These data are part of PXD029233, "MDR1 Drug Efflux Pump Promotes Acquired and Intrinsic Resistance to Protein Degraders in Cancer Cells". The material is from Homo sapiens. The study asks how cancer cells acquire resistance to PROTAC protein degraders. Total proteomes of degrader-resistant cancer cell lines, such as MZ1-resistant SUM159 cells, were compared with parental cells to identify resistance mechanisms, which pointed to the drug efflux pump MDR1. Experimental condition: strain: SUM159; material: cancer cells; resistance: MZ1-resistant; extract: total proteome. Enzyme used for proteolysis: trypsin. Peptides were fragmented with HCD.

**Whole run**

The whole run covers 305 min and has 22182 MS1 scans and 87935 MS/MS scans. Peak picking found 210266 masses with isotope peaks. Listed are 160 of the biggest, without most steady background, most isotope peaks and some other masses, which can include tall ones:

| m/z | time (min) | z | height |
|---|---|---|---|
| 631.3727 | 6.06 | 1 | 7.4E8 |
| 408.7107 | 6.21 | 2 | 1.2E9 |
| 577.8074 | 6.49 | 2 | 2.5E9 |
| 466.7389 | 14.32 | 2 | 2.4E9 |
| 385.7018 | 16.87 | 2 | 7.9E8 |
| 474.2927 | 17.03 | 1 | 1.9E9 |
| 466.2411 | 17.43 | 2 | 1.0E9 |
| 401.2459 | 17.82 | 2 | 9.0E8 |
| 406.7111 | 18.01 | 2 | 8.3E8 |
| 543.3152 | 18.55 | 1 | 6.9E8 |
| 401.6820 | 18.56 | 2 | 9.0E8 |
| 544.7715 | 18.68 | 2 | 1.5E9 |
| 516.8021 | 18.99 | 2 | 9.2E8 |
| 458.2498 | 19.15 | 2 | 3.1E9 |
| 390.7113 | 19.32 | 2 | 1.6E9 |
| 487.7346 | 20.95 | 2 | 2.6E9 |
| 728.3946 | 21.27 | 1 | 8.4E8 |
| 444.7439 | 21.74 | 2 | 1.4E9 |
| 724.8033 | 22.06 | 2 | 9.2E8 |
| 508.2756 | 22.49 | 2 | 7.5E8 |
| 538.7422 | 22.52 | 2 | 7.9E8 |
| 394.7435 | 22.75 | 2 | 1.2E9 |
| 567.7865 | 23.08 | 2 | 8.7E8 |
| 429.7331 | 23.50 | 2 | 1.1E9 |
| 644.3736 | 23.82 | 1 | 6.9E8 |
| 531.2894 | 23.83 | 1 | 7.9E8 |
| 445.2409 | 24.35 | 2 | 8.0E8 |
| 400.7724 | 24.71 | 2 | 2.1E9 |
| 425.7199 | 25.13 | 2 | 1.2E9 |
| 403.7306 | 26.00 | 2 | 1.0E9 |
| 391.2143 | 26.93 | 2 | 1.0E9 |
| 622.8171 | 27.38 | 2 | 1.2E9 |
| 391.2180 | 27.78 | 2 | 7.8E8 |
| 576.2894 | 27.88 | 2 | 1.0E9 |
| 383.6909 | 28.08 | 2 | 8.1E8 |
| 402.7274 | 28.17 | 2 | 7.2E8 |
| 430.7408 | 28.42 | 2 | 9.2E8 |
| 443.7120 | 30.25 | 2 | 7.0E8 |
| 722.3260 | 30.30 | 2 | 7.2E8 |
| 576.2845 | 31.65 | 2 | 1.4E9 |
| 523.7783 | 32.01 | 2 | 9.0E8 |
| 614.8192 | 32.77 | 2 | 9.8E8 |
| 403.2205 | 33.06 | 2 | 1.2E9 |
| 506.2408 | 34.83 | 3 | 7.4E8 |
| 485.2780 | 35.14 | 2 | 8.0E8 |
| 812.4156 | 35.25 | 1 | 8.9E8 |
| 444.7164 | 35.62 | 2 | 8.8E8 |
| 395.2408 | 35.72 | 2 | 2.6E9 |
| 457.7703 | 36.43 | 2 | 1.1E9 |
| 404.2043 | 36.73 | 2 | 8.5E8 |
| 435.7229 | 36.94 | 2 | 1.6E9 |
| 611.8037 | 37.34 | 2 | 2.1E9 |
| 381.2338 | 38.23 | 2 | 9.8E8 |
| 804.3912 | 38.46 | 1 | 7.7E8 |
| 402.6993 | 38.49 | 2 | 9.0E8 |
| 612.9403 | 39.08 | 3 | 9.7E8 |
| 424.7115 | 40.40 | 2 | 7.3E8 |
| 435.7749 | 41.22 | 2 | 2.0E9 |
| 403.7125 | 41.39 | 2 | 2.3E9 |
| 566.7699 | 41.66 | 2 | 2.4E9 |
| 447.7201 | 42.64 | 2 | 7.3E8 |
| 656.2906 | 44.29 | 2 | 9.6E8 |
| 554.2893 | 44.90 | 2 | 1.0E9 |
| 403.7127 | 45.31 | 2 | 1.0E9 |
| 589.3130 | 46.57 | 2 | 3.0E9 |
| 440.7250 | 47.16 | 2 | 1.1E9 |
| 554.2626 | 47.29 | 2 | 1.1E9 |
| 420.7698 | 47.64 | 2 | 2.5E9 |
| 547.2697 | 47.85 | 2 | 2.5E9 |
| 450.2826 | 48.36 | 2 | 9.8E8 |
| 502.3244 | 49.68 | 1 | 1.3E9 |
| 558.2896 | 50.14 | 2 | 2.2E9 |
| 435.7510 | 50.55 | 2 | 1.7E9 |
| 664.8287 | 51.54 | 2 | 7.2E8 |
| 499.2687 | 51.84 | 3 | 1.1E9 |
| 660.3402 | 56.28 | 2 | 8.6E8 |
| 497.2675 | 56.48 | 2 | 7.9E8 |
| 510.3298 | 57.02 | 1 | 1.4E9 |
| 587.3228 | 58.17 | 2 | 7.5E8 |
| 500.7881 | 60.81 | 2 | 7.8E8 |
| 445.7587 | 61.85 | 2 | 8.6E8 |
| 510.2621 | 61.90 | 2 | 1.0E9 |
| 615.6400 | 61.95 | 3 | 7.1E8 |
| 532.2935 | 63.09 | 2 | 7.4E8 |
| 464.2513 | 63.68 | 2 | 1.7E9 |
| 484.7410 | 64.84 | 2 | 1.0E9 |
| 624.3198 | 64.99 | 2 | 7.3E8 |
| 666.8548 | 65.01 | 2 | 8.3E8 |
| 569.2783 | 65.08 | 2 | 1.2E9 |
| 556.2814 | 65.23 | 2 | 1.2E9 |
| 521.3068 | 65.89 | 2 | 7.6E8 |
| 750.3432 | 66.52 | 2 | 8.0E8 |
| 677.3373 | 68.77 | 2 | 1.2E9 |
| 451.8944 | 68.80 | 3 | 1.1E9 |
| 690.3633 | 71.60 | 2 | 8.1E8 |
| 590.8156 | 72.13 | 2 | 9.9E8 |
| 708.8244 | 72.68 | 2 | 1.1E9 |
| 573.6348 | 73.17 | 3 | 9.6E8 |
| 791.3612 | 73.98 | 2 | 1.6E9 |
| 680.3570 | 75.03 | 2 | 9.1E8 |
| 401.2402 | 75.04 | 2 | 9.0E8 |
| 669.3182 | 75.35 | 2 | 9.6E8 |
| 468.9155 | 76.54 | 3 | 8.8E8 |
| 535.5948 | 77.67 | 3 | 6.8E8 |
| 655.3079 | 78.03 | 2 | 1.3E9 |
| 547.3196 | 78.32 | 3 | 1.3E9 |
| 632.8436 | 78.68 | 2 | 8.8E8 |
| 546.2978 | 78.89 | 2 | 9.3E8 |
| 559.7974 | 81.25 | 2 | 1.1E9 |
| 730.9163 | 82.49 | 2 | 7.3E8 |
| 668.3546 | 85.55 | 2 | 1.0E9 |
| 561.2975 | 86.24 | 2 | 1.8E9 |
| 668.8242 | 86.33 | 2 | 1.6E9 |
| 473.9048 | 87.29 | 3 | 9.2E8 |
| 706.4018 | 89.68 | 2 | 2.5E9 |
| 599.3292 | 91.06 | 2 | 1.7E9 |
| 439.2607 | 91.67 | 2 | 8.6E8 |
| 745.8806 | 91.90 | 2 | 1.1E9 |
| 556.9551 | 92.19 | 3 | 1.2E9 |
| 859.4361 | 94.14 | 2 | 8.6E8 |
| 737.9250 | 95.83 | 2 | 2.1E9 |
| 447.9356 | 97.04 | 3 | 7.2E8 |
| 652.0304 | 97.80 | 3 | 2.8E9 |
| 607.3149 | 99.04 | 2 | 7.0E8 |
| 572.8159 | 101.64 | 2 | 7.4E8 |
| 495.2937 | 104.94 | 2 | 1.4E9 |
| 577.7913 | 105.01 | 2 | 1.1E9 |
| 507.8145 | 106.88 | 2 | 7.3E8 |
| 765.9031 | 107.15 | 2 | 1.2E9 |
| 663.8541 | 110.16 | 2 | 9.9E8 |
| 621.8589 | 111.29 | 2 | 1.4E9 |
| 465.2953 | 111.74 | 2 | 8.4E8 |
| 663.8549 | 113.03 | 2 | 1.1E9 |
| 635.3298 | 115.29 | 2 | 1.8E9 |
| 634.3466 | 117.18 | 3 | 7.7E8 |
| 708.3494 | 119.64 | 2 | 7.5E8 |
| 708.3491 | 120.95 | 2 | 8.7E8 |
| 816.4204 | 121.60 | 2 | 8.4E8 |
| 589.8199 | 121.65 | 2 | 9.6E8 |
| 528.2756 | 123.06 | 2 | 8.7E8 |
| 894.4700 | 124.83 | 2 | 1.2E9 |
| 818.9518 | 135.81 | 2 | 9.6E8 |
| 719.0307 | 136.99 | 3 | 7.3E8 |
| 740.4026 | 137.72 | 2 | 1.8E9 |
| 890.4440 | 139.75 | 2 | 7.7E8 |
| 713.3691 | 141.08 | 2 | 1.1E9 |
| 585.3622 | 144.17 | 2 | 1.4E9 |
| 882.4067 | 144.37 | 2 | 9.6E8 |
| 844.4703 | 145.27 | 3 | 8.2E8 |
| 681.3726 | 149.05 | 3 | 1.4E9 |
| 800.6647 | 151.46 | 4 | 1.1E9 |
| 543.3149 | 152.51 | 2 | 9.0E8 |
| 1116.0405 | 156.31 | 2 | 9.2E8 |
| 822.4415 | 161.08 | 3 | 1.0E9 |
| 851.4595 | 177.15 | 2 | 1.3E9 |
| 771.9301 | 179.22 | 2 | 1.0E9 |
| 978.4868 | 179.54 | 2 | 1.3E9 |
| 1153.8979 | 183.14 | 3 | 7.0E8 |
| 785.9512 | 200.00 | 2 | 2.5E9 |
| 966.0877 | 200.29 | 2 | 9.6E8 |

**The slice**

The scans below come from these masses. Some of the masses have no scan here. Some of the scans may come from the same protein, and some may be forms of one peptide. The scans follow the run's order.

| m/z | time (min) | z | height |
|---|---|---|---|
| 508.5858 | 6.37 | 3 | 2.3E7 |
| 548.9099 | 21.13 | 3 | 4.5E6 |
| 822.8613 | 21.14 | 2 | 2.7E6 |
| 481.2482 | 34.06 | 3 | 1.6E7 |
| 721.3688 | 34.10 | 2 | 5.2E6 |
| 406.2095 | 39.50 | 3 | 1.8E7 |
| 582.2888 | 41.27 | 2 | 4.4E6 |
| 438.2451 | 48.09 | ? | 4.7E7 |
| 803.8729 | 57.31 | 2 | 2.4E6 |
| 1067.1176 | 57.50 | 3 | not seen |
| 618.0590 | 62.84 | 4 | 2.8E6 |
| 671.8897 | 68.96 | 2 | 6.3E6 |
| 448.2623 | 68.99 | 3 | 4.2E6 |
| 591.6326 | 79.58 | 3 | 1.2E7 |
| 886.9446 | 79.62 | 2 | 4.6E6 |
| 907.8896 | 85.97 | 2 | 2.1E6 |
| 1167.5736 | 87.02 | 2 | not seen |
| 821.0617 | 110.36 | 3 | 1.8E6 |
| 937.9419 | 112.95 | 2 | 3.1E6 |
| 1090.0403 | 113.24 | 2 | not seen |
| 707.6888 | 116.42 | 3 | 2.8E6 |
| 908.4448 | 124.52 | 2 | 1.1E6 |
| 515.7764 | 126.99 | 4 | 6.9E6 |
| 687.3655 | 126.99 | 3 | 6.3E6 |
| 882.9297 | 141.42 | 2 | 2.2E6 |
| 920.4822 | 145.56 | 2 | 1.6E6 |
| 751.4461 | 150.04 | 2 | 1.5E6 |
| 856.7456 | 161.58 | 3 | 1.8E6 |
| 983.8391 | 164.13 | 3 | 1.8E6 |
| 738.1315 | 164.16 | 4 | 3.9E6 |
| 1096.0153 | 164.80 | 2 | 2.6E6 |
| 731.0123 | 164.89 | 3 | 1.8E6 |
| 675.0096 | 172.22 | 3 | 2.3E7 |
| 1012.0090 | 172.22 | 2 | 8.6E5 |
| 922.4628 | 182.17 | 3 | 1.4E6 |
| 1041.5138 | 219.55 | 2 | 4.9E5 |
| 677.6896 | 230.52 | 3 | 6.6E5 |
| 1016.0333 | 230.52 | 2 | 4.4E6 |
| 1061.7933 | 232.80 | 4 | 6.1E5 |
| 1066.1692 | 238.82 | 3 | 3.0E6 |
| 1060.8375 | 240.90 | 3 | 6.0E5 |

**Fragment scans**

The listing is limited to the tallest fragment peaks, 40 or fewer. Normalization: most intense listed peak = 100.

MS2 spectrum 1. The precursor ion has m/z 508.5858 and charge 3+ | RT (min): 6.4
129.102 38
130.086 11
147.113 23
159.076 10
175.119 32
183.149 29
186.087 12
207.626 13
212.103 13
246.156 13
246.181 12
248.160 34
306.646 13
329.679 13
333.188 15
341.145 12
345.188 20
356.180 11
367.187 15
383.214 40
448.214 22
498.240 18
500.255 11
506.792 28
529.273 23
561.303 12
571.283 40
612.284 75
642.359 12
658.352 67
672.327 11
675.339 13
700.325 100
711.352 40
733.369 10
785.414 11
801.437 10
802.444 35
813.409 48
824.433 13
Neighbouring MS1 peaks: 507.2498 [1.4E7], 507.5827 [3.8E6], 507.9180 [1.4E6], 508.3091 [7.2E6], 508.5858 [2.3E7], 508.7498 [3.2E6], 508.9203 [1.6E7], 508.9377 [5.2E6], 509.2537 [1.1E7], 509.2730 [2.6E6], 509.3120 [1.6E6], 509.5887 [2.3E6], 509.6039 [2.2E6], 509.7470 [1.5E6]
Putative IDs: {"RTSPEELVNDHAR": "very likely"}
Matched peaks:
- 175.119: y1
- 246.156: y2
- 306.646: y5(2+)
- 345.188: b3
- 356.180: y6(2+)
- 383.214: y3
- 498.240: y4
- 571.283: b5
- 612.284: y5
- 672.327: a6
- 700.325: b6
- 711.352: y6
- 785.414: a7
- 813.409: b7
- 824.433: y7

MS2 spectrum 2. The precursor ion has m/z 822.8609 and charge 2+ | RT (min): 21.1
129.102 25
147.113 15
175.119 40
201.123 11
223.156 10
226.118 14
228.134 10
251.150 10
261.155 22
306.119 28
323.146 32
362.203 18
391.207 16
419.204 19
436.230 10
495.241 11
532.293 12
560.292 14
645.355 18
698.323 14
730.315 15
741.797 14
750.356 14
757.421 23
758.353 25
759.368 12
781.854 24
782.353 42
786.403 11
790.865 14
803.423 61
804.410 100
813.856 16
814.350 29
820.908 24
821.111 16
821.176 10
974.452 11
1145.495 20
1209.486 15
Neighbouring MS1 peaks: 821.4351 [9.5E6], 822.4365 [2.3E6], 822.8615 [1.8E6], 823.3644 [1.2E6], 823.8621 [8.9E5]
Putative IDs: {"QGHIYM[Oxidation]EM[Oxidation]NFTNK": "near certain"}
Matched peaks:
- 129.102: y1-H2O
- 147.113: y1
- 261.155: y2
- 306.119: b3-NH3
- 323.146: b3
- 362.203: y3
- 419.204: b4-NH3
- 436.230: b4
- 698.323: y11-CH4SO(2+)
- 730.315: y11(2+)
- 790.865: precursor-CH4SO(2+)
- 813.856: precursor-H2O(2+)
- 814.350: precursor-NH3(2+)
- 1145.495: y9-CH4SO
- 1209.486: y9

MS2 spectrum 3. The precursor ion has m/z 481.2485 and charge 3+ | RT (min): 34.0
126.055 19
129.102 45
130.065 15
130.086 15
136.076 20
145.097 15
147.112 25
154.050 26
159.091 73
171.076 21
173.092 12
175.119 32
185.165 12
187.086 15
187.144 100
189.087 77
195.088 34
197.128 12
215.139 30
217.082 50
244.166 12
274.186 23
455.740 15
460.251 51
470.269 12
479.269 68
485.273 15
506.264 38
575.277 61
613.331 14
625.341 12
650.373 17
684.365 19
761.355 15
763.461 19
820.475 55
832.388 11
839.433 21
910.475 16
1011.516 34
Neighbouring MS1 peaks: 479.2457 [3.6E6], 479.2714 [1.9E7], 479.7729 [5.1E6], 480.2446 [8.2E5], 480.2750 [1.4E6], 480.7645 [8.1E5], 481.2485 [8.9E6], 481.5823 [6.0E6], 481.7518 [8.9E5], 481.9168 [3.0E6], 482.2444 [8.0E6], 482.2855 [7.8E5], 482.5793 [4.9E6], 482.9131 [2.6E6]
Putative IDs: {"SETITADVNHNLK": "near certain"}
Matched peaks:
- 129.102: y1-H2O
- 130.086: y1-NH3
- 147.112: y1
- 189.087: a2
- 217.082: b2
- 455.740: y8(2+)
- 506.264: y9(2+)
- 613.331: y11(2+)
- 625.341: y5
- 839.433: y7
- 910.475: y8
- 1011.516: y9
Probable second peptide in the scan: KQEVQAWDGEVR, 3+, precursor 482.24. Ions: y1 175.119, y2 274.186, y4 460.251, b4 485.273, y5 575.277, b6 684.365, y6 761.355

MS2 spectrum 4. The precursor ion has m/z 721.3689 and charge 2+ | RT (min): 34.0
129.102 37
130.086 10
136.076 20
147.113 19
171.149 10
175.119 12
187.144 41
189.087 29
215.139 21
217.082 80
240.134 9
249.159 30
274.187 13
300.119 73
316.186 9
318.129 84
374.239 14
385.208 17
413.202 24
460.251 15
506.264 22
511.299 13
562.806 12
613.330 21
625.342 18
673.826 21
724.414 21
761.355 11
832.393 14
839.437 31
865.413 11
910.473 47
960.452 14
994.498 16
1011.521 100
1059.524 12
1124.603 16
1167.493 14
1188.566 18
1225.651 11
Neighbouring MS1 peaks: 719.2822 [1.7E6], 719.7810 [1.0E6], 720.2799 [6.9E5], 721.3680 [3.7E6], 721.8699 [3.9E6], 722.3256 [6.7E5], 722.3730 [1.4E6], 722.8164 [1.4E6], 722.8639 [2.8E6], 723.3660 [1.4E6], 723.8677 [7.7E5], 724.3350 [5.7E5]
The same neutral mass as scan 3, in a different charge state and at about the same time. Shared peaks include scan 3's b2, y1, y5, y7, y8, y9, y9(2+) and y11(2+).
Putative IDs: {"SETITADVNHNLK": "near certain"}
Matched peaks:
- 129.102: y1-H2O
- 130.086: y1-NH3
- 147.113: y1
- 187.144: TI-CO internal
- 189.087: a2
- 215.139: TI internal
- 217.082: b2
- 300.119: b3-H2O
- 316.186: TIT internal
- 318.129: b3
- 374.239: y3
- 413.202: b4-H2O
- 506.264: y9(2+)
- 511.299: y4
- 562.806: y10(2+)
- 613.330: y11(2+)
- 625.342: y5
- 724.414: y6
- 839.437: y7
- 910.473: y8
- 994.498: y9-NH3
- 1011.521: y9
- 1124.603: y10
- 1225.651: y11

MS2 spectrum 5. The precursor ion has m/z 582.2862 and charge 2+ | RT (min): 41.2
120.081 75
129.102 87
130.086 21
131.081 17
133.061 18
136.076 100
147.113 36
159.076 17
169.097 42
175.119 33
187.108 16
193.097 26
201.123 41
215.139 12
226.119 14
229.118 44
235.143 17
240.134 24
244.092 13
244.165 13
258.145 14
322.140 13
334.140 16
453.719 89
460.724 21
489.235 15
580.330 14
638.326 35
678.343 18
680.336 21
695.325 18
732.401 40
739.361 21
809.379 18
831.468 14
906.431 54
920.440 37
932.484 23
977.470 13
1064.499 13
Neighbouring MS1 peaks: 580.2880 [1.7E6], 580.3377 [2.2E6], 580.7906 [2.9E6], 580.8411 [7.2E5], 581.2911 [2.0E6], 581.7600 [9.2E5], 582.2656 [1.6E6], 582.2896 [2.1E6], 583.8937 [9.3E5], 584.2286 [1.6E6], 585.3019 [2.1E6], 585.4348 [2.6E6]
Putative IDs: {"VSAPEEQFTR": "near certain"}
Matched peaks:
- 120.081: F immonium
- 169.097: b2-H2O
- 175.119: y1
- 187.108: b2
- 240.134: b3-H2O
- 258.145: b3
- 453.719: y7(2+)
- 489.235: y8(2+)
- 680.336: y5
- 809.379: y6
- 906.431: y7
- 977.470: y8
- 1064.499: y9

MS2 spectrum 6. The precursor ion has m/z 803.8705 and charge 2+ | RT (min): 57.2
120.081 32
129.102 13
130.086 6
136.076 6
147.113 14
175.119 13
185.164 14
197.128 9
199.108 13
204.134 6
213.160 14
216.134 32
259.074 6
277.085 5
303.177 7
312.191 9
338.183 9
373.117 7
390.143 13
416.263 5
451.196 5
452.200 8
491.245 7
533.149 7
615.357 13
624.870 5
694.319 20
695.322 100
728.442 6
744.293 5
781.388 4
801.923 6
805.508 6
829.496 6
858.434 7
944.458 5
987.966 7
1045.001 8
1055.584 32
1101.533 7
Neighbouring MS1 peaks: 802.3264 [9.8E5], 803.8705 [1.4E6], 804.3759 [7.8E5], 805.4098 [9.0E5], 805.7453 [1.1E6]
Putative IDs: {"EM[Oxidation]NC[Carbamidomethyl]PETIAQIQR picked at isotope +1": "near certain"}
Matched peaks:
- 175.119: y1
- 259.074: b2-H2O
- 277.085: b2
- 303.177: y2
- 373.117: b3-H2O
- 416.263: y3
- 533.149: b4-H2O
- 615.357: y5
- 728.442: y6
- 829.496: y7
- 1055.584: y9

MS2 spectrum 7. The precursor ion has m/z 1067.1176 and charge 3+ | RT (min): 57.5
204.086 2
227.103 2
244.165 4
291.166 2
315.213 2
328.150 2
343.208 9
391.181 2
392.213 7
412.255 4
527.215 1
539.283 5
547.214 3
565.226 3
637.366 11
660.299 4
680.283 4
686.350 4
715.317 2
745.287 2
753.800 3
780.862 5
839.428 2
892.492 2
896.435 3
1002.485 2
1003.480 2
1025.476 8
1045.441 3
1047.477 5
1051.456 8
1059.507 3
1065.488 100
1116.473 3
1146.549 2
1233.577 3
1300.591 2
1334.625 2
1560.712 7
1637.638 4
Putative IDs: {"RSVPC[Carbamidomethyl]DSNEANEM[Oxidation]MPETSSGYSDPQPAPK picked at isotope +2": "very likely", "RSVPC[Carbamidomethyl]DSNEANEMM[Oxidation]PETSSGYSDPQPAPK picked at isotope +2": "long shot"}
These differ only in where the modification sits.
Matched peaks, taking the likeliest candidate:
- 244.165: y2
- 315.213: a3
- 328.150: PET internal
- 343.208: b3
- 412.255: y4
- 637.366: y6
- 680.283: b12(2+)
- 715.317: b6
- 745.287: b13-NH3(2+)
- 753.800: b13(2+)
- 780.862: y15(2+)
- 839.428: y8
- 1002.485: y9
- 1003.480: y9 iso1
- 1045.441: b9
- 1059.507: y10
- 1116.473: b10
- 1146.549: y11
- 1233.577: y12
- 1334.625: y13
- 1560.712: y15
- 1637.638: b14

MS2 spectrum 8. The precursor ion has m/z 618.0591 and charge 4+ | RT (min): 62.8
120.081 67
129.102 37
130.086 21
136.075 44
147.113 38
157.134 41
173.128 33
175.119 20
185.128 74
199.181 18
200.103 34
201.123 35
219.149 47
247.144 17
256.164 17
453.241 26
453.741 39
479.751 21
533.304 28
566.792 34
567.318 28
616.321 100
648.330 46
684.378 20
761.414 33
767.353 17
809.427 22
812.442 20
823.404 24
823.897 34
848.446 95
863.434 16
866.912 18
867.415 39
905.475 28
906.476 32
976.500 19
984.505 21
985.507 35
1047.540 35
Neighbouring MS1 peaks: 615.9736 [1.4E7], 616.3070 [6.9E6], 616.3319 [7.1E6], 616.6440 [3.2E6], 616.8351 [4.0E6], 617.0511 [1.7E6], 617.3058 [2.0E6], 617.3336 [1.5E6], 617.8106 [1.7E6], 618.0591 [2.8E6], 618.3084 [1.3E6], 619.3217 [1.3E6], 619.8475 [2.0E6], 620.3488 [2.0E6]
Putative IDs: {"TRTATMLC[Carbamidomethyl]AASGNPDPEITWFK picked at isotope +2": "toss-up"}
Matched peaks:
- 120.081: F immonium
- 129.102: y1-H2O
- 130.086: y1-NH3
- 147.113: y1
- 566.792: y9(2+)

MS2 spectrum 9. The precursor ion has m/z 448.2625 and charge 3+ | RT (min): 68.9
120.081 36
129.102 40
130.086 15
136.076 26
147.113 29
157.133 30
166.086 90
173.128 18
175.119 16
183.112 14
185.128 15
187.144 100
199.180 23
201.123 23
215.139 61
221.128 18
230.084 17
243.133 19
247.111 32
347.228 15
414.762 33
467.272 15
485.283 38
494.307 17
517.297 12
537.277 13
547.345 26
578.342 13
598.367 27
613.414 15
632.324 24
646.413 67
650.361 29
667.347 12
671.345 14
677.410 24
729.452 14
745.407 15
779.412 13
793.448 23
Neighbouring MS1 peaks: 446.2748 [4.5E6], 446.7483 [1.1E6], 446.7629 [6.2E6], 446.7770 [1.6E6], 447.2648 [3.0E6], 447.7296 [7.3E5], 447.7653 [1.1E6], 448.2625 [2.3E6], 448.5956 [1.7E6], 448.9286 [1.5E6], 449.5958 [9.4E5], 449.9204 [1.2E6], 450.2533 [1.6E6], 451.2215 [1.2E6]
Putative IDs: {"RIQSLLDIQEK": "near certain"}
Matched peaks:
- 129.102: y1-H2O
- 130.086: y1-NH3
- 147.113: y1
- 467.272: b4-H2O
- 485.283: b4
- 517.297: y4
- 598.367: b5
- 632.324: y5
- 745.407: y6

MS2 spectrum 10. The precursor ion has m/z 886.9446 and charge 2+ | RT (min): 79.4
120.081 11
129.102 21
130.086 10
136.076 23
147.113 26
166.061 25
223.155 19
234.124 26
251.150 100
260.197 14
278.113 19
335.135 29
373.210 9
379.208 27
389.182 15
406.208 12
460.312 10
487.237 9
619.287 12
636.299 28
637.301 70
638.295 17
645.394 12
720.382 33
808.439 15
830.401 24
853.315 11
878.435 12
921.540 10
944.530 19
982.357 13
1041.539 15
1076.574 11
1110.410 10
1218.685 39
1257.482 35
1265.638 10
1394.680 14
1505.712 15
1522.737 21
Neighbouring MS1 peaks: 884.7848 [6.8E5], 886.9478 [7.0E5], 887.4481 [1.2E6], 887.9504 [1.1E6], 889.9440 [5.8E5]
Putative IDs: {"LHQEDNDYINASLIK": "near certain"}
Matched peaks:
- 129.102: y1-H2O
- 130.086: y1-NH3
- 136.076: Y immonium
- 147.113: y1
- 223.155: a2
- 251.150: b2
- 260.197: y2
- 379.208: b3
- 460.312: y4
- 645.394: y6
- 830.401: y14(2+)
- 878.435: precursor-NH3(2+)
- 921.540: y8
- 1265.638: y11
- 1394.680: y12
- 1505.712: y13-NH3
- 1522.737: y13

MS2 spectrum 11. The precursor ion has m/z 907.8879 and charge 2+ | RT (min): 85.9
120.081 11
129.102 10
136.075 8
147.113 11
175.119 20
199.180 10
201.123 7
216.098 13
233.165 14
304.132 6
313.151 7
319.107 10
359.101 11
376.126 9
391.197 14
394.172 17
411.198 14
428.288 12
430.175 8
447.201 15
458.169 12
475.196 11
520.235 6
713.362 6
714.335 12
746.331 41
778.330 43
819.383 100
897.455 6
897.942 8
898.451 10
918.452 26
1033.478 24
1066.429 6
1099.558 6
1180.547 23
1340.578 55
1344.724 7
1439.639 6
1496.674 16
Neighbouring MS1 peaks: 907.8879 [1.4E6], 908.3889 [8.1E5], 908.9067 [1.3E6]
Putative IDs: {"GNM[Oxidation]GVC[Carbamidomethyl]FDVPTTESER": "near certain"}
Matched peaks:
- 120.081: F immonium
- 175.119: y1
- 304.132: M[Oxidation]GV internal
- 319.107: b3
- 359.101: b4-NH3
- 376.126: b4
- 391.197: y3
- 411.198: b5-CH4SO
- 447.201: a5
- 458.169: b5-NH3
- 475.196: b5
- 520.235: y4
- 819.383: y7
- 918.452: y8
- 1033.478: y9
- 1180.547: y10
- 1340.578: y11
- 1439.639: y12
- 1496.674: y13

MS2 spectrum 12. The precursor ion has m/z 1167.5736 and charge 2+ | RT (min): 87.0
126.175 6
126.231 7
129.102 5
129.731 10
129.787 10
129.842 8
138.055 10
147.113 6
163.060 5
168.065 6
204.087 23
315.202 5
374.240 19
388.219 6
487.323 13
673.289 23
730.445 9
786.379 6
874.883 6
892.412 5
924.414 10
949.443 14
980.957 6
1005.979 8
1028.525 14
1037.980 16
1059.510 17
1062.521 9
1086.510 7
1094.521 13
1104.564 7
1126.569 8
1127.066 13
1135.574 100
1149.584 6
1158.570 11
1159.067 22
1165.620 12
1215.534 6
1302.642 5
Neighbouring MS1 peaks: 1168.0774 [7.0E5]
Putative IDs: {"TREGNDLYHEM[Oxidation]IESGVINLK": "near certain"}
Matched peaks:
- 129.102: y1-H2O
- 147.113: y1
- 374.240: y3
- 487.323: y4
- 673.289: b6
- 730.445: y7
- 786.379: b7
- 874.883: b15(2+)
- 924.414: b16(2+)
- 949.443: b8
- 980.957: b17(2+)
- 1037.980: b18(2+)
- 1094.521: b19(2+)
- 1135.574: precursor-CH4SO(2+)
- 1158.570: precursor-H2O(2+)
- 1159.067: precursor-NH3(2+)
- 1215.534: b10

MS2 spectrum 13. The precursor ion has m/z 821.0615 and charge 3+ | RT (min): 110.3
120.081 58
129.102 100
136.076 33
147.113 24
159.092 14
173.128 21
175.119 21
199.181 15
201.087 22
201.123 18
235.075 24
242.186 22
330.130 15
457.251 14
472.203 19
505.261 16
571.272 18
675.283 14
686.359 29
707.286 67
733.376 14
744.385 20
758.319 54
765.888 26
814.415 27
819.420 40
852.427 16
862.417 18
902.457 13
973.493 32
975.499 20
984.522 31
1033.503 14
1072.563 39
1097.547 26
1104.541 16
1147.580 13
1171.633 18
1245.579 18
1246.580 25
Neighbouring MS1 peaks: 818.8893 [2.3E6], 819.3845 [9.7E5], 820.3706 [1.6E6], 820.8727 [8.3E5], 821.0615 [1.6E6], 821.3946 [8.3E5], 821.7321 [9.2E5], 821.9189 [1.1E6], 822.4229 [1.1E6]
Putative IDs: {"ERGWNDPPQFSYGLQTQAGGPR": "very likely"}
Matched peaks:
- 120.081: F immonium
- 136.076: Y immonium
- 159.092: W immonium
- 175.119: y1
- 457.251: y5
- 686.359: y7
- 758.319: b6
- 814.415: y8
- 852.427: y16(2+)
- 984.522: y10
- 1147.580: y11

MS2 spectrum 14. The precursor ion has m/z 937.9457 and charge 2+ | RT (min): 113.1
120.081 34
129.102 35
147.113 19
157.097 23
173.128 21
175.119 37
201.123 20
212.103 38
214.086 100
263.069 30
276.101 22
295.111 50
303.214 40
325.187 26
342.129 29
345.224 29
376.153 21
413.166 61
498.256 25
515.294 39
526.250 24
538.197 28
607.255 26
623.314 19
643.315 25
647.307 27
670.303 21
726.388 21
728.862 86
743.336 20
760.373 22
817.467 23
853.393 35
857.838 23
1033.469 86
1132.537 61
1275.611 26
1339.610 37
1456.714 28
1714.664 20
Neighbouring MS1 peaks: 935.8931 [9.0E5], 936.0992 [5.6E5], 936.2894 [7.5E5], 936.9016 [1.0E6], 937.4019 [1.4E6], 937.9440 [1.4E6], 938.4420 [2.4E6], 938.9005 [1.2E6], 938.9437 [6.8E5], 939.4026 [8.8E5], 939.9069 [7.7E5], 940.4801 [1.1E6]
Putative IDs: {"[Carbamyl]-IM[Oxidation]DPNIVGSEHYDVAR": "very likely"}
Matched peaks:
- 129.102: a1
- 157.097: b1
- 175.119: y1
- 325.187: PNI internal
- 345.224: y3
- 623.314: y5
- 728.862: y13(2+)
- 743.336: b6
- 760.373: y6
- 1033.469: y9
- 1132.537: y10
- 1456.714: y13

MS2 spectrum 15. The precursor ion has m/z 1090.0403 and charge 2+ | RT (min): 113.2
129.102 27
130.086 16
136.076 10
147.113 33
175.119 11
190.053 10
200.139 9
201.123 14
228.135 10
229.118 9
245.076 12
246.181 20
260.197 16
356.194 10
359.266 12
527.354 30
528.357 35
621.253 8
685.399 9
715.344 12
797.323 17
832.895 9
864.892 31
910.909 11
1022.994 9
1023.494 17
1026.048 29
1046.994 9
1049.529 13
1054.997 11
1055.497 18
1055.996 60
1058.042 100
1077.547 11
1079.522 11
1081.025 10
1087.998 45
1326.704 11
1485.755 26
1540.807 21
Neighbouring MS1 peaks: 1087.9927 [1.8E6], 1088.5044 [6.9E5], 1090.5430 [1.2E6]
Putative IDs: {"NLQLLM[Oxidation]DRVDEM[Oxidation]SQDIVK": "very likely"}
Matched peaks:
- 129.102: y1-H2O
- 130.086: y1-NH3
- 147.113: y1
- 200.139: a2
- 228.135: b2
- 246.181: y2
- 356.194: b3
- 359.266: y3
- 910.909: b15(2+)
- 1058.042: precursor-CH4SO(2+)

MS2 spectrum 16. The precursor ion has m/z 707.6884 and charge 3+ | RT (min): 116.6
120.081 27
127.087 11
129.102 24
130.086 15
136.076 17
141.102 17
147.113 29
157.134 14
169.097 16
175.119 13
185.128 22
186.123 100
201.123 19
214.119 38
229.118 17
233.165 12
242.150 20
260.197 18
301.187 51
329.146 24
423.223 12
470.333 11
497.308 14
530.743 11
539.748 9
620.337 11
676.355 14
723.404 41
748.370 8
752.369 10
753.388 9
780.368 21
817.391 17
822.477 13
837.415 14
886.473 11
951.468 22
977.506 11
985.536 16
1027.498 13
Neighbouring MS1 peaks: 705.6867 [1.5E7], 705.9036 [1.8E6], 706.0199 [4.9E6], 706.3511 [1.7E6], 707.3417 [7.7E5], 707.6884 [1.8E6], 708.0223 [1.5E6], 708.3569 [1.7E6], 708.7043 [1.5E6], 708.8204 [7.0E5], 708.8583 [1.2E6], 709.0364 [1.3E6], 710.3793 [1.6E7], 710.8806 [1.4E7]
Putative IDs: {"IGPQHQAGSDSLLTGM[Oxidation]AFFK": "toss-up"}
Matched peaks:
- 120.081: F immonium
- 129.102: y1-H2O
- 130.086: y1-NH3
- 147.113: y1
- 530.743: b11-H2O(2+)
- 539.748: b11(2+)
- 753.388: y7-CH4SO
- 817.391: y7

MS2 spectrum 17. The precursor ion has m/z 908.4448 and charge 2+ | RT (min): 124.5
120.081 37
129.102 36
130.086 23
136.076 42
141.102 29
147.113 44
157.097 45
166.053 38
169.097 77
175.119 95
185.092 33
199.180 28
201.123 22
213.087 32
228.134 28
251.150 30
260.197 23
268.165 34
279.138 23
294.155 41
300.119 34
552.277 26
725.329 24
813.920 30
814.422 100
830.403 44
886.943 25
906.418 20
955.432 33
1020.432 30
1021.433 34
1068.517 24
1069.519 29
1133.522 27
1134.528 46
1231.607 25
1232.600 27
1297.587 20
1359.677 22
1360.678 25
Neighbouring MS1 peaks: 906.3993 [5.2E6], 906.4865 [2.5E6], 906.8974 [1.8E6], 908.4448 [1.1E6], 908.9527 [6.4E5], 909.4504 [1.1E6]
Putative IDs: {"[Carbamyl]-LHQEDNDYINASLIK": "toss-up"}
Matched peaks:
- 129.102: a1
- 130.086: y1-NH3
- 136.076: Y immonium
- 147.113: y1
- 157.097: b1
- 260.197: y2
- 294.155: b2
- 830.403: y14(2+)

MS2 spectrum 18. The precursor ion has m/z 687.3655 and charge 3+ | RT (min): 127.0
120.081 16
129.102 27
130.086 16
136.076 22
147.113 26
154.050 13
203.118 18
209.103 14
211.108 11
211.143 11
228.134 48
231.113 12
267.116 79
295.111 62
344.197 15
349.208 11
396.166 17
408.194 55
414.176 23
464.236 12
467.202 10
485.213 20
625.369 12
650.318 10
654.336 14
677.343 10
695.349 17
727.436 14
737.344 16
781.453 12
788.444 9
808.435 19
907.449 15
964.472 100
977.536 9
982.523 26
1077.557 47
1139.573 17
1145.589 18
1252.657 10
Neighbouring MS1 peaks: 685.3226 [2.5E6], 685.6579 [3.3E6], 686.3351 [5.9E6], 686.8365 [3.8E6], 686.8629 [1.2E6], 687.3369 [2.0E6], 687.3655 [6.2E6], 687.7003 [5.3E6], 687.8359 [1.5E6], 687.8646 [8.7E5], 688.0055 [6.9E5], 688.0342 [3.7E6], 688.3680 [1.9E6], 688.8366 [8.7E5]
Putative IDs: {"EFHAPLIIDENGVHELVK": "very likely"}
Matched peaks:
- 120.081: F immonium
- 129.102: y1-H2O
- 130.086: y1-NH3
- 147.113: y1
- 396.166: b3-H2O
- 414.176: b3
- 467.202: b4-H2O
- 485.213: b4
- 625.369: y5
- 677.343: b6-H2O
- 695.349: b6
- 781.453: y7
- 788.444: y14(2+)
- 808.435: b7
- 1139.573: y10
- 1252.657: y11
Probable second peptide in the scan: M[Oxidation]FIGGLSWDTTK, 2+, precursor 686.34. Ions: b2 295.111, y3 349.208, b3 408.194, y4 464.236, y5 650.318, y6 737.344, y8 907.449, y9 964.472, y10 1077.557

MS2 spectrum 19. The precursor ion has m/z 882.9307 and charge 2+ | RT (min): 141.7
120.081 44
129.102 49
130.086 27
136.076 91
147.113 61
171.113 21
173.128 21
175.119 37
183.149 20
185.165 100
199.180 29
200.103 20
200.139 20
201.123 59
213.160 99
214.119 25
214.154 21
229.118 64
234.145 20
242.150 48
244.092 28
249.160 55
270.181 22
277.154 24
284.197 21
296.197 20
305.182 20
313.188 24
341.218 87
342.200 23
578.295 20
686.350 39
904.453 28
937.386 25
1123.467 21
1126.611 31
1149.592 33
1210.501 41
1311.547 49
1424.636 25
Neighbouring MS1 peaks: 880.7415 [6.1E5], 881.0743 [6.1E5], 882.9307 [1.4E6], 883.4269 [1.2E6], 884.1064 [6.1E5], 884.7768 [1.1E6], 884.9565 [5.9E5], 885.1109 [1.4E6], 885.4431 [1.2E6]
Putative IDs: {"VLQLTSWDEDAW[Oxidation]ASK": "likely"}
Matched peaks:
- 129.102: y1-H2O
- 130.086: y1-NH3
- 147.113: y1
- 185.165: a2
- 213.160: b2
- 234.145: y2
- 305.182: y3
- 341.218: b3
- 578.295: y5
- 937.386: y8
- 1123.467: y9
- 1210.501: y10
- 1311.547: y11
- 1424.636: y12

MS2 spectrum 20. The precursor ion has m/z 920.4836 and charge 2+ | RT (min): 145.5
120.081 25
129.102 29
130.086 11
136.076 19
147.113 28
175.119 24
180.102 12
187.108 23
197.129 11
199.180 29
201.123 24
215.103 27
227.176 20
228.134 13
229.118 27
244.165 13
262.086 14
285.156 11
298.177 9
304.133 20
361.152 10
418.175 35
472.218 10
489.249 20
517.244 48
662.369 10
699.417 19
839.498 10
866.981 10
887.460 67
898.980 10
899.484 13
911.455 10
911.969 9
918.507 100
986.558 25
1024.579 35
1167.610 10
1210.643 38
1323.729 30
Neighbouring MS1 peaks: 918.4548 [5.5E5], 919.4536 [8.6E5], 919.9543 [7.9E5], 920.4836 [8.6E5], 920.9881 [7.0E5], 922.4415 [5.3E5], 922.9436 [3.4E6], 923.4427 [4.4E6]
Putative IDs: {"[Carbamyl]-IM[Oxidation]NVIGEPIDERGPIK": "toss-up"}
Matched peaks:
- 129.102: a1
- 130.086: y1-NH3
- 147.113: y1
- 304.133: b2
- 361.152: M[Oxidation]NV internal
- 418.175: b3
- 489.249: a4
- 517.244: b4
- 662.369: y12(2+)
- 699.417: y6
- 911.969: precursor-NH3(2+)
- 1024.579: y9
- 1210.643: y11
- 1323.729: y12

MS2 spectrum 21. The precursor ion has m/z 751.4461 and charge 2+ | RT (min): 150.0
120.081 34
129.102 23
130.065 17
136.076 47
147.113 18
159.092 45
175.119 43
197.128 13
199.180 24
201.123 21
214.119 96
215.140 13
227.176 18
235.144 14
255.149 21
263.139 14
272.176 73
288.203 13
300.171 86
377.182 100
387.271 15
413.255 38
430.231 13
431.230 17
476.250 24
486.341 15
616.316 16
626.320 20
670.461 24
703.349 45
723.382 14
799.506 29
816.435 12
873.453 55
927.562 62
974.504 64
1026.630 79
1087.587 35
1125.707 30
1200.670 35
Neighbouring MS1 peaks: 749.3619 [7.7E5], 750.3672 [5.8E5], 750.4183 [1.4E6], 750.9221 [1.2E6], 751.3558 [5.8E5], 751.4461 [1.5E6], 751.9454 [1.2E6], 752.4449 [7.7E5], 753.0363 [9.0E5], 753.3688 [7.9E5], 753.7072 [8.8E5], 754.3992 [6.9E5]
Putative IDs: {"VNYVVQEAIVVIR": "very likely"}
Matched peaks:
- 136.076: Y immonium
- 175.119: y1
- 214.119: b2
- 235.144: YV-CO internal
- 263.139: YV internal
- 288.203: y2
- 377.182: b3
- 387.271: y3
- 476.250: b4
- 486.341: y4
- 670.461: y6
- 799.506: y7
- 927.562: y8
- 1026.630: y9
- 1125.707: y10

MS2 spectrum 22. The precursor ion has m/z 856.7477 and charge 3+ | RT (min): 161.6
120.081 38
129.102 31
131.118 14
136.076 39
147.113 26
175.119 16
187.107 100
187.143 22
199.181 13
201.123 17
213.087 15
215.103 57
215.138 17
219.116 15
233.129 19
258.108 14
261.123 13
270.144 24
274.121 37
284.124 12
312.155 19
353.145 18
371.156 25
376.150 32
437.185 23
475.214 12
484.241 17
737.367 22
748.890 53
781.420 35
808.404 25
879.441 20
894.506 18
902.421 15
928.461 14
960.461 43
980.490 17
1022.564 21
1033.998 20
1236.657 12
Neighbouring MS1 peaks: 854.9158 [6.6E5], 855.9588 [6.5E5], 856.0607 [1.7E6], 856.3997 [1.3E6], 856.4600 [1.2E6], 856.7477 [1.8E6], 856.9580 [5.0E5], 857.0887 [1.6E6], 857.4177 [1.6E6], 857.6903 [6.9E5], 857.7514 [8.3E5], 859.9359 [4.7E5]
Putative IDs: {"DVSSLFPDVVNC[Carbamidomethyl]M[Oxidation]QTDNLELKK": "toss-up"}
Matched peaks:
- 120.081: F immonium
- 129.102: y1-H2O
- 147.113: y1
- 187.107: a2
- 215.103: b2
- 284.124: b3-H2O
- 312.155: PDV internal
- 371.156: b4-H2O
- 484.241: b5-H2O
- 960.461: b9
- 1033.998: y17(2+)

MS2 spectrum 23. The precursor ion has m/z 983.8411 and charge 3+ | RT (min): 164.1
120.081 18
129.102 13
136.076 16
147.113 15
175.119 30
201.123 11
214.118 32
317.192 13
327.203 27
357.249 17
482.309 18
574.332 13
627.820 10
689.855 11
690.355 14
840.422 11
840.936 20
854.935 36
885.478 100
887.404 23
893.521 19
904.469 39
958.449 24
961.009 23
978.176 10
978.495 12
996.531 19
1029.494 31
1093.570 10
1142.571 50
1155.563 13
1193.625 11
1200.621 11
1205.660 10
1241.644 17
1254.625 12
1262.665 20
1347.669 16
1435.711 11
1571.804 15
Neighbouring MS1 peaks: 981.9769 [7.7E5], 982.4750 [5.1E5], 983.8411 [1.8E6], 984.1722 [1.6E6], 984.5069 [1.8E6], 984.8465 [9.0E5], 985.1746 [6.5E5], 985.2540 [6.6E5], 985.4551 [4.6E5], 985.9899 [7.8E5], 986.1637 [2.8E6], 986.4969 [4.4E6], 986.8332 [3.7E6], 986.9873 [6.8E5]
Putative IDs: {"RATVAPEDVSEVIFGHVLAAGC[Carbamidomethyl]GQNPVR": "very likely"}
Matched peaks:
- 120.081: F immonium
- 175.119: y1
- 201.123: TV internal
- 627.820: b12(2+)
- 689.855: y13(2+)
- 690.355: y13(2+) iso1
- 840.422: b8
- 854.935: b16(2+)
- 887.404: y8
- 904.469: b17(2+)
- 958.449: y9
- 961.009: b18(2+)
- 996.531: b19(2+)
- 1029.494: y10
- 1142.571: y11
- 1155.563: b11
- 1241.644: y12
- 1254.625: b12
- 1435.711: y14
- 1571.804: b15

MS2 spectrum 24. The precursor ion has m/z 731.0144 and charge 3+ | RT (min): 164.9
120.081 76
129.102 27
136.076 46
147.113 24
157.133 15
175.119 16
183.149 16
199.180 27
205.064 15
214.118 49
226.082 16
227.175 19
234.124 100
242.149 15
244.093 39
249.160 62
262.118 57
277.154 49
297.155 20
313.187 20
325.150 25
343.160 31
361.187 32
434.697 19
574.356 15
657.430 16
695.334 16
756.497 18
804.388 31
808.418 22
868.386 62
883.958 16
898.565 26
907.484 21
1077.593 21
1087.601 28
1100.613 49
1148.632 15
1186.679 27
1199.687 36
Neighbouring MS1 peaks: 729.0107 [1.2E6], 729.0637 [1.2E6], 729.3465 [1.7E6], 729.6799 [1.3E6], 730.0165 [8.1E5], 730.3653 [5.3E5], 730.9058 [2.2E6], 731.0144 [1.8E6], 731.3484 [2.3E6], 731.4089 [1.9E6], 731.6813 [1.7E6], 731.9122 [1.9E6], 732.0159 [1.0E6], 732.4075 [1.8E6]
Putative IDs: {"ENVIFFQQGM[Oxidation]LPAM[Oxidation]SFDGK": "toss-up"}
Matched peaks:
- 120.081: F immonium
- 129.102: y1-H2O
- 147.113: y1
- 226.082: b2-H2O
- 244.093: b2
- 325.150: b3-H2O
- 343.160: b3
- 434.697: y8(2+)
- 804.388: y8-CH4SO
- 868.386: y8

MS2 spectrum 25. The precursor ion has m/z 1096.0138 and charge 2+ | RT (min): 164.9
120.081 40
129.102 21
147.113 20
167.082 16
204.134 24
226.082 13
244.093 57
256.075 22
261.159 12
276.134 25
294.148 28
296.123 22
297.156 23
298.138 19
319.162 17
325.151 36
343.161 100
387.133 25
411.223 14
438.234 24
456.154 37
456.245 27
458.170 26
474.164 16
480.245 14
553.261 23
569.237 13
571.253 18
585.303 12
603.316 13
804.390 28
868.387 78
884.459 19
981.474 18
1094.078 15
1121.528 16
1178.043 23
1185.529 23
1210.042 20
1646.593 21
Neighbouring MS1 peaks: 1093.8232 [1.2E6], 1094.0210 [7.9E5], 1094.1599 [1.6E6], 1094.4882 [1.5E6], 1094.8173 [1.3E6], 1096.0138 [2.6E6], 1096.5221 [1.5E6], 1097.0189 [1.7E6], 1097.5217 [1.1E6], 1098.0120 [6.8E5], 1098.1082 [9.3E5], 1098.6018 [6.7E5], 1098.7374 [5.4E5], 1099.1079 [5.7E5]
Putative IDs: {"ENVIFFQQGM[Oxidation]LPAM[Oxidation]SFDGK": "near certain"}
Matched peaks:
- 120.081: F immonium
- 129.102: y1-H2O
- 147.113: y1
- 204.134: y2
- 226.082: b2-H2O
- 244.093: b2
- 261.159: IF internal
- 276.134: FQ internal
- 319.162: y3
- 325.151: b3-H2O
- 343.161: b3
- 438.234: b4-H2O
- 456.245: b4
- 553.261: y5
- 585.303: b5-H2O
- 603.316: b5
- 804.390: y8-CH4SO
- 868.387: y8
- 981.474: y9
- 1121.528: y11-CH4SO
- 1185.529: y11

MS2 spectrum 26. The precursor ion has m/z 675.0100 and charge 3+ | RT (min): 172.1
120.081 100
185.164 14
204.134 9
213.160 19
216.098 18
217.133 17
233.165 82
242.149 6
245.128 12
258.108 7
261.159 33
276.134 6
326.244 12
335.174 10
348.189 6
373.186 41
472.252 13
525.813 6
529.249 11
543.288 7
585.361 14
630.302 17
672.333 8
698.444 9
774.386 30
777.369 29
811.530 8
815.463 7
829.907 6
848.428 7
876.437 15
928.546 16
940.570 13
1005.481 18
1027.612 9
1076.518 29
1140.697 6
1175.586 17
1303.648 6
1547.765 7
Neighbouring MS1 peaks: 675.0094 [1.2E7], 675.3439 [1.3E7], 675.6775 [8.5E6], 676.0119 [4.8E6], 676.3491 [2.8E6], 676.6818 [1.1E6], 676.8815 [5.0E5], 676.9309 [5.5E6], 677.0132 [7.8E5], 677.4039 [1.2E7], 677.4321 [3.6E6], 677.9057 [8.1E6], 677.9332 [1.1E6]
Putative IDs: {"FLSQPFQVAEVFTGHMGK": "near certain"}
Matched peaks:
- 120.081: F immonium
- 204.134: y2
- 216.098: SQ internal
- 217.133: PF-CO internal
- 233.165: a2
- 245.128: PF internal
- 261.159: b2
- 276.134: FQ internal
- 335.174: y3
- 348.189: b3
- 373.186: QPF internal
- 472.252: PFQV internal
- 529.249: y5
- 543.288: PFQVA internal
- 630.302: y6
- 672.333: PFQVAE internal
- 774.386: y14(2+)
- 777.369: y7
- 829.907: y15-NH3(2+)
- 848.428: b7
- 876.437: y8
- 1005.481: y9
- 1076.518: y10
- 1175.586: y11
- 1303.648: y12
- 1547.765: y14

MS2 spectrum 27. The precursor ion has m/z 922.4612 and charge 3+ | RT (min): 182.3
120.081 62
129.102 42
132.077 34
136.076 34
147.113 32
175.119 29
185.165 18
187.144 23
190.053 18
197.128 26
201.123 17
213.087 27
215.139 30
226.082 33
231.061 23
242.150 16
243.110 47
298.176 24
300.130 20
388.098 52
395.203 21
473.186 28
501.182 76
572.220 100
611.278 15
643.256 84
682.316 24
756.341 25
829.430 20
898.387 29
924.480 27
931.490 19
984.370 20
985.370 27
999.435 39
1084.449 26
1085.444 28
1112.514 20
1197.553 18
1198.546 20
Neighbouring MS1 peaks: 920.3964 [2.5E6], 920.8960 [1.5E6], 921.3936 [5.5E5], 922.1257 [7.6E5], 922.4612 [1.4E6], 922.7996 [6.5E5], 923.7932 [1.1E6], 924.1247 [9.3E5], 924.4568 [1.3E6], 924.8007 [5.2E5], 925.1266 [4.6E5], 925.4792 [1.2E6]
Putative IDs: unassigned

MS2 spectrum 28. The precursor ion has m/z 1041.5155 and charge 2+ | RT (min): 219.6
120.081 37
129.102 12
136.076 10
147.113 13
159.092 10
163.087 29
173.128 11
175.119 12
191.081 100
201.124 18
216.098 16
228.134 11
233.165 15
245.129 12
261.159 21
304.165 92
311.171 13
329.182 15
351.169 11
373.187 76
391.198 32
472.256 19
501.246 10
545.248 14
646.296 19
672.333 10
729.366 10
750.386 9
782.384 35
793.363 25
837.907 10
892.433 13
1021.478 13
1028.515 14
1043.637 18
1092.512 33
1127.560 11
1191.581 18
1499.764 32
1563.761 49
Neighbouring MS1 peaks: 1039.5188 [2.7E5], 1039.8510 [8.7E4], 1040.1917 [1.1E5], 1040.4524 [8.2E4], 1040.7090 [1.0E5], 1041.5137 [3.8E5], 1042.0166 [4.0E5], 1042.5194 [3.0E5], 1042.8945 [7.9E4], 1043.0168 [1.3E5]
Putative IDs: {"[Carbamyl]-FLSQPFQVAEVFTGHM[Oxidation]GK": "very likely"}
Matched peaks:
- 120.081: F immonium
- 129.102: y1-H2O
- 147.113: y1
- 163.087: a1
- 173.128: LS-CO internal
- 191.081: b1
- 201.124: LS internal
- 216.098: SQ internal
- 228.134: QV internal
- 245.129: PF internal
- 304.165: b2
- 311.171: LSQ-H2O internal
- 329.182: LSQ internal
- 351.169: y3
- 373.187: b3-H2O
- 391.198: b3
- 472.256: PFQV internal
- 501.246: b4-H2O
- 545.248: y5
- 646.296: y6
- 672.333: PFQVAE internal
- 729.366: y7-CH4SO
- 750.386: y14-CH4SO(2+)
- 782.384: y14(2+)
- 793.363: y7
- 837.907: y15-NH3(2+)
- 892.433: y8
- 1021.478: y9
- 1028.515: y10-CH4SO
- 1092.512: y10
- 1191.581: y11
- 1499.764: y14-CH4SO
- 1563.761: y14

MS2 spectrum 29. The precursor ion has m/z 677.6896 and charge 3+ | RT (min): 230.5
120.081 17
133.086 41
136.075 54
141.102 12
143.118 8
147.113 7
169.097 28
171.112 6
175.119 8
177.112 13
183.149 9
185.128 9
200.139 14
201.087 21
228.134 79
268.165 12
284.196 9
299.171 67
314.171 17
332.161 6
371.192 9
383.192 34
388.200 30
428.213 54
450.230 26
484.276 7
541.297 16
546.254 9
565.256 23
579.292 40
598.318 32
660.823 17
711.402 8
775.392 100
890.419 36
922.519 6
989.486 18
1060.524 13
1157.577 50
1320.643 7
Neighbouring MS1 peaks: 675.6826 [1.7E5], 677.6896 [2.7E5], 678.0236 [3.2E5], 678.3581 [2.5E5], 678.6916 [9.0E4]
Putative IDs: {"[Carbamyl]-AIAELGIYPAVDPLDSTSR": "very likely"}
Matched peaks:
- 136.075: Y immonium
- 141.102: PA-CO internal
- 143.118: LG-CO internal
- 169.097: PA internal
- 171.112: LG internal
- 175.119: y1
- 185.128: IA internal
- 200.139: a2
- 201.087: AE internal
- 228.134: b2
- 268.165: PAV internal
- 284.196: LGI internal
- 299.171: b3
- 314.171: IAE internal
- 332.161: YPA internal
- 371.192: AELG internal
- 383.192: PAVD internal
- 388.200: y7(2+)
- 428.213: b4
- 450.230: y4
- 541.297: b5
- 565.256: y5
- 579.292: y11(2+)
- 598.318: b6
- 660.823: y12(2+)
- 711.402: b7
- 775.392: y7
- 890.419: y8
- 989.486: y9
- 1060.524: y10
- 1157.577: y11
- 1320.643: y12

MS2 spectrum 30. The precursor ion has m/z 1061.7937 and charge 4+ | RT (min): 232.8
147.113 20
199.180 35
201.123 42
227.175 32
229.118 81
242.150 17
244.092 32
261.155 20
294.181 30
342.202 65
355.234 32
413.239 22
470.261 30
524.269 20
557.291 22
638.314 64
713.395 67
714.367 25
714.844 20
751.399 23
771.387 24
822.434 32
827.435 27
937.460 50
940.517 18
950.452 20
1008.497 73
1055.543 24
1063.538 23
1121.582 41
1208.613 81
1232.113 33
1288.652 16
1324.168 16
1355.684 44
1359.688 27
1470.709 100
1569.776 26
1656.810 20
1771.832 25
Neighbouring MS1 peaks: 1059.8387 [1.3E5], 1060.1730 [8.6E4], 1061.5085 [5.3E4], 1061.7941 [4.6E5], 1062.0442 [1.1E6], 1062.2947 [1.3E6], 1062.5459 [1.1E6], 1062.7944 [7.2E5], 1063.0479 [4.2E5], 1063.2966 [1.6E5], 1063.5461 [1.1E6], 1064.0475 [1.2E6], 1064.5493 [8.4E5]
Putative IDs: {"DLIADSNPM[Oxidation]VVANAVAALSEISESHPNSNLLDLNPQNINK": "very likely"}
Matched peaks:
- 147.113: y1
- 201.123: a2
- 229.118: b2
- 242.150: AVA internal
- 261.155: y2
- 342.202: b3
- 355.234: VAAL internal
- 413.239: b4
- 713.395: y6
- 827.435: y7
- 940.517: y8
- 1008.497: b10-CH4SO
- 1055.543: y9
- 1232.113: y22(2+)
- 1288.652: y23(2+)
- 1324.168: y24(2+)
- 1359.688: y25(2+)

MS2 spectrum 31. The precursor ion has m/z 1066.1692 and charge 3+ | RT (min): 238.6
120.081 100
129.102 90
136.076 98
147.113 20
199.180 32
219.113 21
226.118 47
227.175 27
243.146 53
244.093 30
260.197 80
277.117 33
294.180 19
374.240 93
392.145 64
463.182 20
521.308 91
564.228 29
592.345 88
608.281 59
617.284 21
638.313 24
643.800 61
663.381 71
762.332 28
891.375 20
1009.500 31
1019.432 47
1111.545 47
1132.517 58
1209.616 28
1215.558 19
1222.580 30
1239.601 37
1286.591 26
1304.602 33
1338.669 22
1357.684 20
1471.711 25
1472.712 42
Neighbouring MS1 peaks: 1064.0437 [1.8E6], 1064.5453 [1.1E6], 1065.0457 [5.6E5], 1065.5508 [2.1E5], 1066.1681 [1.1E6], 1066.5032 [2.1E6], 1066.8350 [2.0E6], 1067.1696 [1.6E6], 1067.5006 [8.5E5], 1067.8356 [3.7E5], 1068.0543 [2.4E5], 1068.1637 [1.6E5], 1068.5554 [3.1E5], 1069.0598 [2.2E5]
Putative IDs: {"VGTDM[Oxidation]LEEQITAFEDYVQSM[Oxidation]DVAAFNKI": "very likely"}
Matched peaks:
- 120.081: F immonium
- 129.102: a2
- 136.076: Y immonium
- 219.113: AF internal
- 243.146: NK internal
- 260.197: y2
- 277.117: FE internal
- 374.240: y3
- 392.145: FED internal
- 463.182: AFED internal
- 521.308: y4
- 592.345: y5
- 663.381: y6
- 762.332: b7
- 891.375: b8
- 1019.432: b9
- 1111.545: y10
- 1132.517: b10
- 1215.558: b11-H2O
- 1222.580: y11-NH3
- 1239.601: y11
- 1286.591: b12-H2O
- 1304.602: b12
- 1338.669: y12

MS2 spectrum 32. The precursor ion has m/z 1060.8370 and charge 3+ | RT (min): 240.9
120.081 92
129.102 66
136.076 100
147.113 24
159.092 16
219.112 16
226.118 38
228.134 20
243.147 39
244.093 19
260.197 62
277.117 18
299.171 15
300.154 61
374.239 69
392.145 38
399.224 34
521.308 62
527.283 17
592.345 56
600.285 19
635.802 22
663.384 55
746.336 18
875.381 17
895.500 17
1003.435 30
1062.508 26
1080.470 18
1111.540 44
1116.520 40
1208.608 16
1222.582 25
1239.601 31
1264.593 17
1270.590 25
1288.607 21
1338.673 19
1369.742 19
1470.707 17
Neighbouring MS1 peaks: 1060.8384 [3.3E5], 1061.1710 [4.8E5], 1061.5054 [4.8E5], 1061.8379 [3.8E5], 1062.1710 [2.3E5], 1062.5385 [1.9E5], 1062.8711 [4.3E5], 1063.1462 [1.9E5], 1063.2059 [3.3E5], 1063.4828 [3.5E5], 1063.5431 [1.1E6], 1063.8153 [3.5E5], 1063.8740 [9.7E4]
Relative to scan 31, this peptide measures about 16.00 Da lighter. Shared peaks include that scan's y2, y3, y4, y5, y6, y10, y11 and y12. Shifted by that mass: scan 31's b7 to 746.336, b8 to 875.381, b9 to 1003.435, b10 to 1116.520, b12 to 1288.607.
Putative IDs: {"VGTDMLEEQITAFEDYVQSM[Oxidation]DVAAFNKI": "very likely"}
Matched peaks:
- 120.081: F immonium
- 129.102: a2
- 136.076: Y immonium
- 219.112: AF internal
- 228.134: VQ internal
- 243.147: NK internal
- 260.197: y2
- 277.117: FE internal
- 374.239: y3
- 392.145: FED internal
- 521.308: y4
- 592.345: y5
- 663.384: y6
- 746.336: b7
- 875.381: b8
- 1003.435: b9
- 1111.540: y10
- 1116.520: b10
- 1222.582: y11-NH3
- 1239.601: y11
- 1270.590: b12-H2O
- 1288.607: b12
- 1338.673: y12

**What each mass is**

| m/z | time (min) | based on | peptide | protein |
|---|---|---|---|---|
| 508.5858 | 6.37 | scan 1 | RTSPEELVNDHAR | SPANXC (or a close relative) |
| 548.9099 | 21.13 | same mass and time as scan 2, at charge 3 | QGHIYM[Oxidation]EM[Oxidation]NFTNK | AP2B1 |
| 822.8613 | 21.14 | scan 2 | QGHIYM[Oxidation]EM[Oxidation]NFTNK | AP2B1 |
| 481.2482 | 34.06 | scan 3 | SETITADVNHNLK | UAP1 |
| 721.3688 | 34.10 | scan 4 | SETITADVNHNLK | UAP1 |
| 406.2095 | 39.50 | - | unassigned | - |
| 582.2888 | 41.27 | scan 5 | VSAPEEQFTR | POGLUT2 |
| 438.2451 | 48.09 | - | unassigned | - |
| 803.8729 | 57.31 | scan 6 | EM[Oxidation]NC[Carbamidomethyl]PETIAQIQR picked at isotope +1 | POGLUT2 |
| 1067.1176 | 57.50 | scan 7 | RSVPC[Carbamidomethyl]DSNEANEM[Oxidation]MPETSSGYSDPQPAPK picked at isotope +2 (site uncertain) | SPANXC (or a close relative) |
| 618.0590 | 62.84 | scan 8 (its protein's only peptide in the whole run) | TRTATMLC[Carbamidomethyl]AASGNPDPEITWFK picked at isotope +2 (uncertain) | PTPRS (or a close relative), if the peptide is right (rests on one peptide) |
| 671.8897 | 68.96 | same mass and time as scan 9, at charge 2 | RIQSLLDIQEK | USP7 |
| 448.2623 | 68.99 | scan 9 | RIQSLLDIQEK | USP7 |
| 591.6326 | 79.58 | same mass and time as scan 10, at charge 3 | LHQEDNDYINASLIK | PTPN1 |
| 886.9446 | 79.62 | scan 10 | LHQEDNDYINASLIK | PTPN1 |
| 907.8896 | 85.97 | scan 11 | GNM[Oxidation]GVC[Carbamidomethyl]FDVPTTESER | DDX50 |
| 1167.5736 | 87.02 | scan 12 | TREGNDLYHEM[Oxidation]IESGVINLK | ATP5F1B |
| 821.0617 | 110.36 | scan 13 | ERGWNDPPQFSYGLQTQAGGPR | SRA1 |
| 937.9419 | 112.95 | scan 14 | [Carbamyl]-IM[Oxidation]DPNIVGSEHYDVAR | ATP5F1B |
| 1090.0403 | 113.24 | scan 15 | NLQLLM[Oxidation]DRVDEM[Oxidation]SQDIVK | EIF3H |
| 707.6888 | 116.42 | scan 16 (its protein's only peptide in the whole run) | IGPQHQAGSDSLLTGM[Oxidation]AFFK (uncertain) | CNOT7, if the peptide is right (rests on one peptide) |
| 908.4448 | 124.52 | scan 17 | [Carbamyl]-LHQEDNDYINASLIK (only a guess) | PTPN1, if the peptide is right |
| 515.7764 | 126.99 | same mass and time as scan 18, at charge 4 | EFHAPLIIDENGVHELVK | UAP1 |
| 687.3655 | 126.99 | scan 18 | EFHAPLIIDENGVHELVK | UAP1 |
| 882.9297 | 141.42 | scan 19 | VLQLTSWDEDAW[Oxidation]ASK (uncertain) | VCL, if the peptide is right |
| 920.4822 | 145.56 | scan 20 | [Carbamyl]-IM[Oxidation]NVIGEPIDERGPIK (only a guess) | ATP5F1B, if the peptide is right |
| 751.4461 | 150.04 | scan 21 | VNYVVQEAIVVIR | AP2B1 |
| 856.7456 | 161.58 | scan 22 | DVSSLFPDVVNC[Carbamidomethyl]M[Oxidation]QTDNLELKK (uncertain) | AP2B1, if the peptide is right |
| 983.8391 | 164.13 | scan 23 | RATVAPEDVSEVIFGHVLAAGC[Carbamidomethyl]GQNPVR | ACAT2 |
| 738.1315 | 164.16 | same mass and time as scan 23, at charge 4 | RATVAPEDVSEVIFGHVLAAGC[Carbamidomethyl]GQNPVR | ACAT2 |
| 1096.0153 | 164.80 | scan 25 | ENVIFFQQGM[Oxidation]LPAM[Oxidation]SFDGK | UAP1 |
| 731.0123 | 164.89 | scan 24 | ENVIFFQQGM[Oxidation]LPAM[Oxidation]SFDGK (uncertain) | UAP1, if the peptide is right |
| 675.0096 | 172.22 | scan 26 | FLSQPFQVAEVFTGHMGK | ATP5F1B |
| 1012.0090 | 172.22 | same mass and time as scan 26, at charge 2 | FLSQPFQVAEVFTGHMGK | ATP5F1B |
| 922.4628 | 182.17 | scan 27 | unassigned | - |
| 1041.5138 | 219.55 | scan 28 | [Carbamyl]-FLSQPFQVAEVFTGHM[Oxidation]GK | ATP5F1B |
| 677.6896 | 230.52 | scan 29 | [Carbamyl]-AIAELGIYPAVDPLDSTSR | ATP5F1B |
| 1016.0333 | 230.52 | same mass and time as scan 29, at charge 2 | [Carbamyl]-AIAELGIYPAVDPLDSTSR | ATP5F1B |
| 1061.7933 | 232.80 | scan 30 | DLIADSNPM[Oxidation]VVANAVAALSEISESHPNSNLLDLNPQNINK | AP2B1 |
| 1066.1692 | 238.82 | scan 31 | VGTDM[Oxidation]LEEQITAFEDYVQSM[Oxidation]DVAAFNKI | EEF1B2 |
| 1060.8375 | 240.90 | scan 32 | VGTDMLEEQITAFEDYVQSM[Oxidation]DVAAFNKI | EEF1B2 |

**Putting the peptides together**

- Scans 1 and 7: 2 peptides of Sperm protein associated with the nucleus on the X chromosome C (SPANXC, Q9NY87). These scans cover residues 12-40 and 61-73 of its 97 residues. Each could also come from a close relative.
- Scans 2, 21 and 30: 3 peptides of AP-2 complex subunit beta (AP2B1, P63010). These scans cover residues 167-206, 403-415 and 733-745 of its 937 residues. Scan 22 may belong here too.
- Scans 3, 4, 18 and 25: 3 peptides of UDP-N-acetylhexosamine pyrophosphorylase (UAP1, Q16222). These scans cover residues 189-207, 460-472 and 502-519 of its 522 residues. Scan 24 may belong here too.
- Scans 5 and 6: 2 peptides of Protein O-glucosyltransferase 2 (POGLUT2, Q6UW63). These scans cover residues 75-84 and 150-162 of its 502 residues.
- Scans 12, 14, 26, 28 and 29: 4 peptides of ATP synthase F(1) complex subunit beta, mitochondrial (ATP5F1B, P06576). These scans cover residues 240-259, 388-422 and 463-480 of its 529 residues. Scan 20 may belong here too.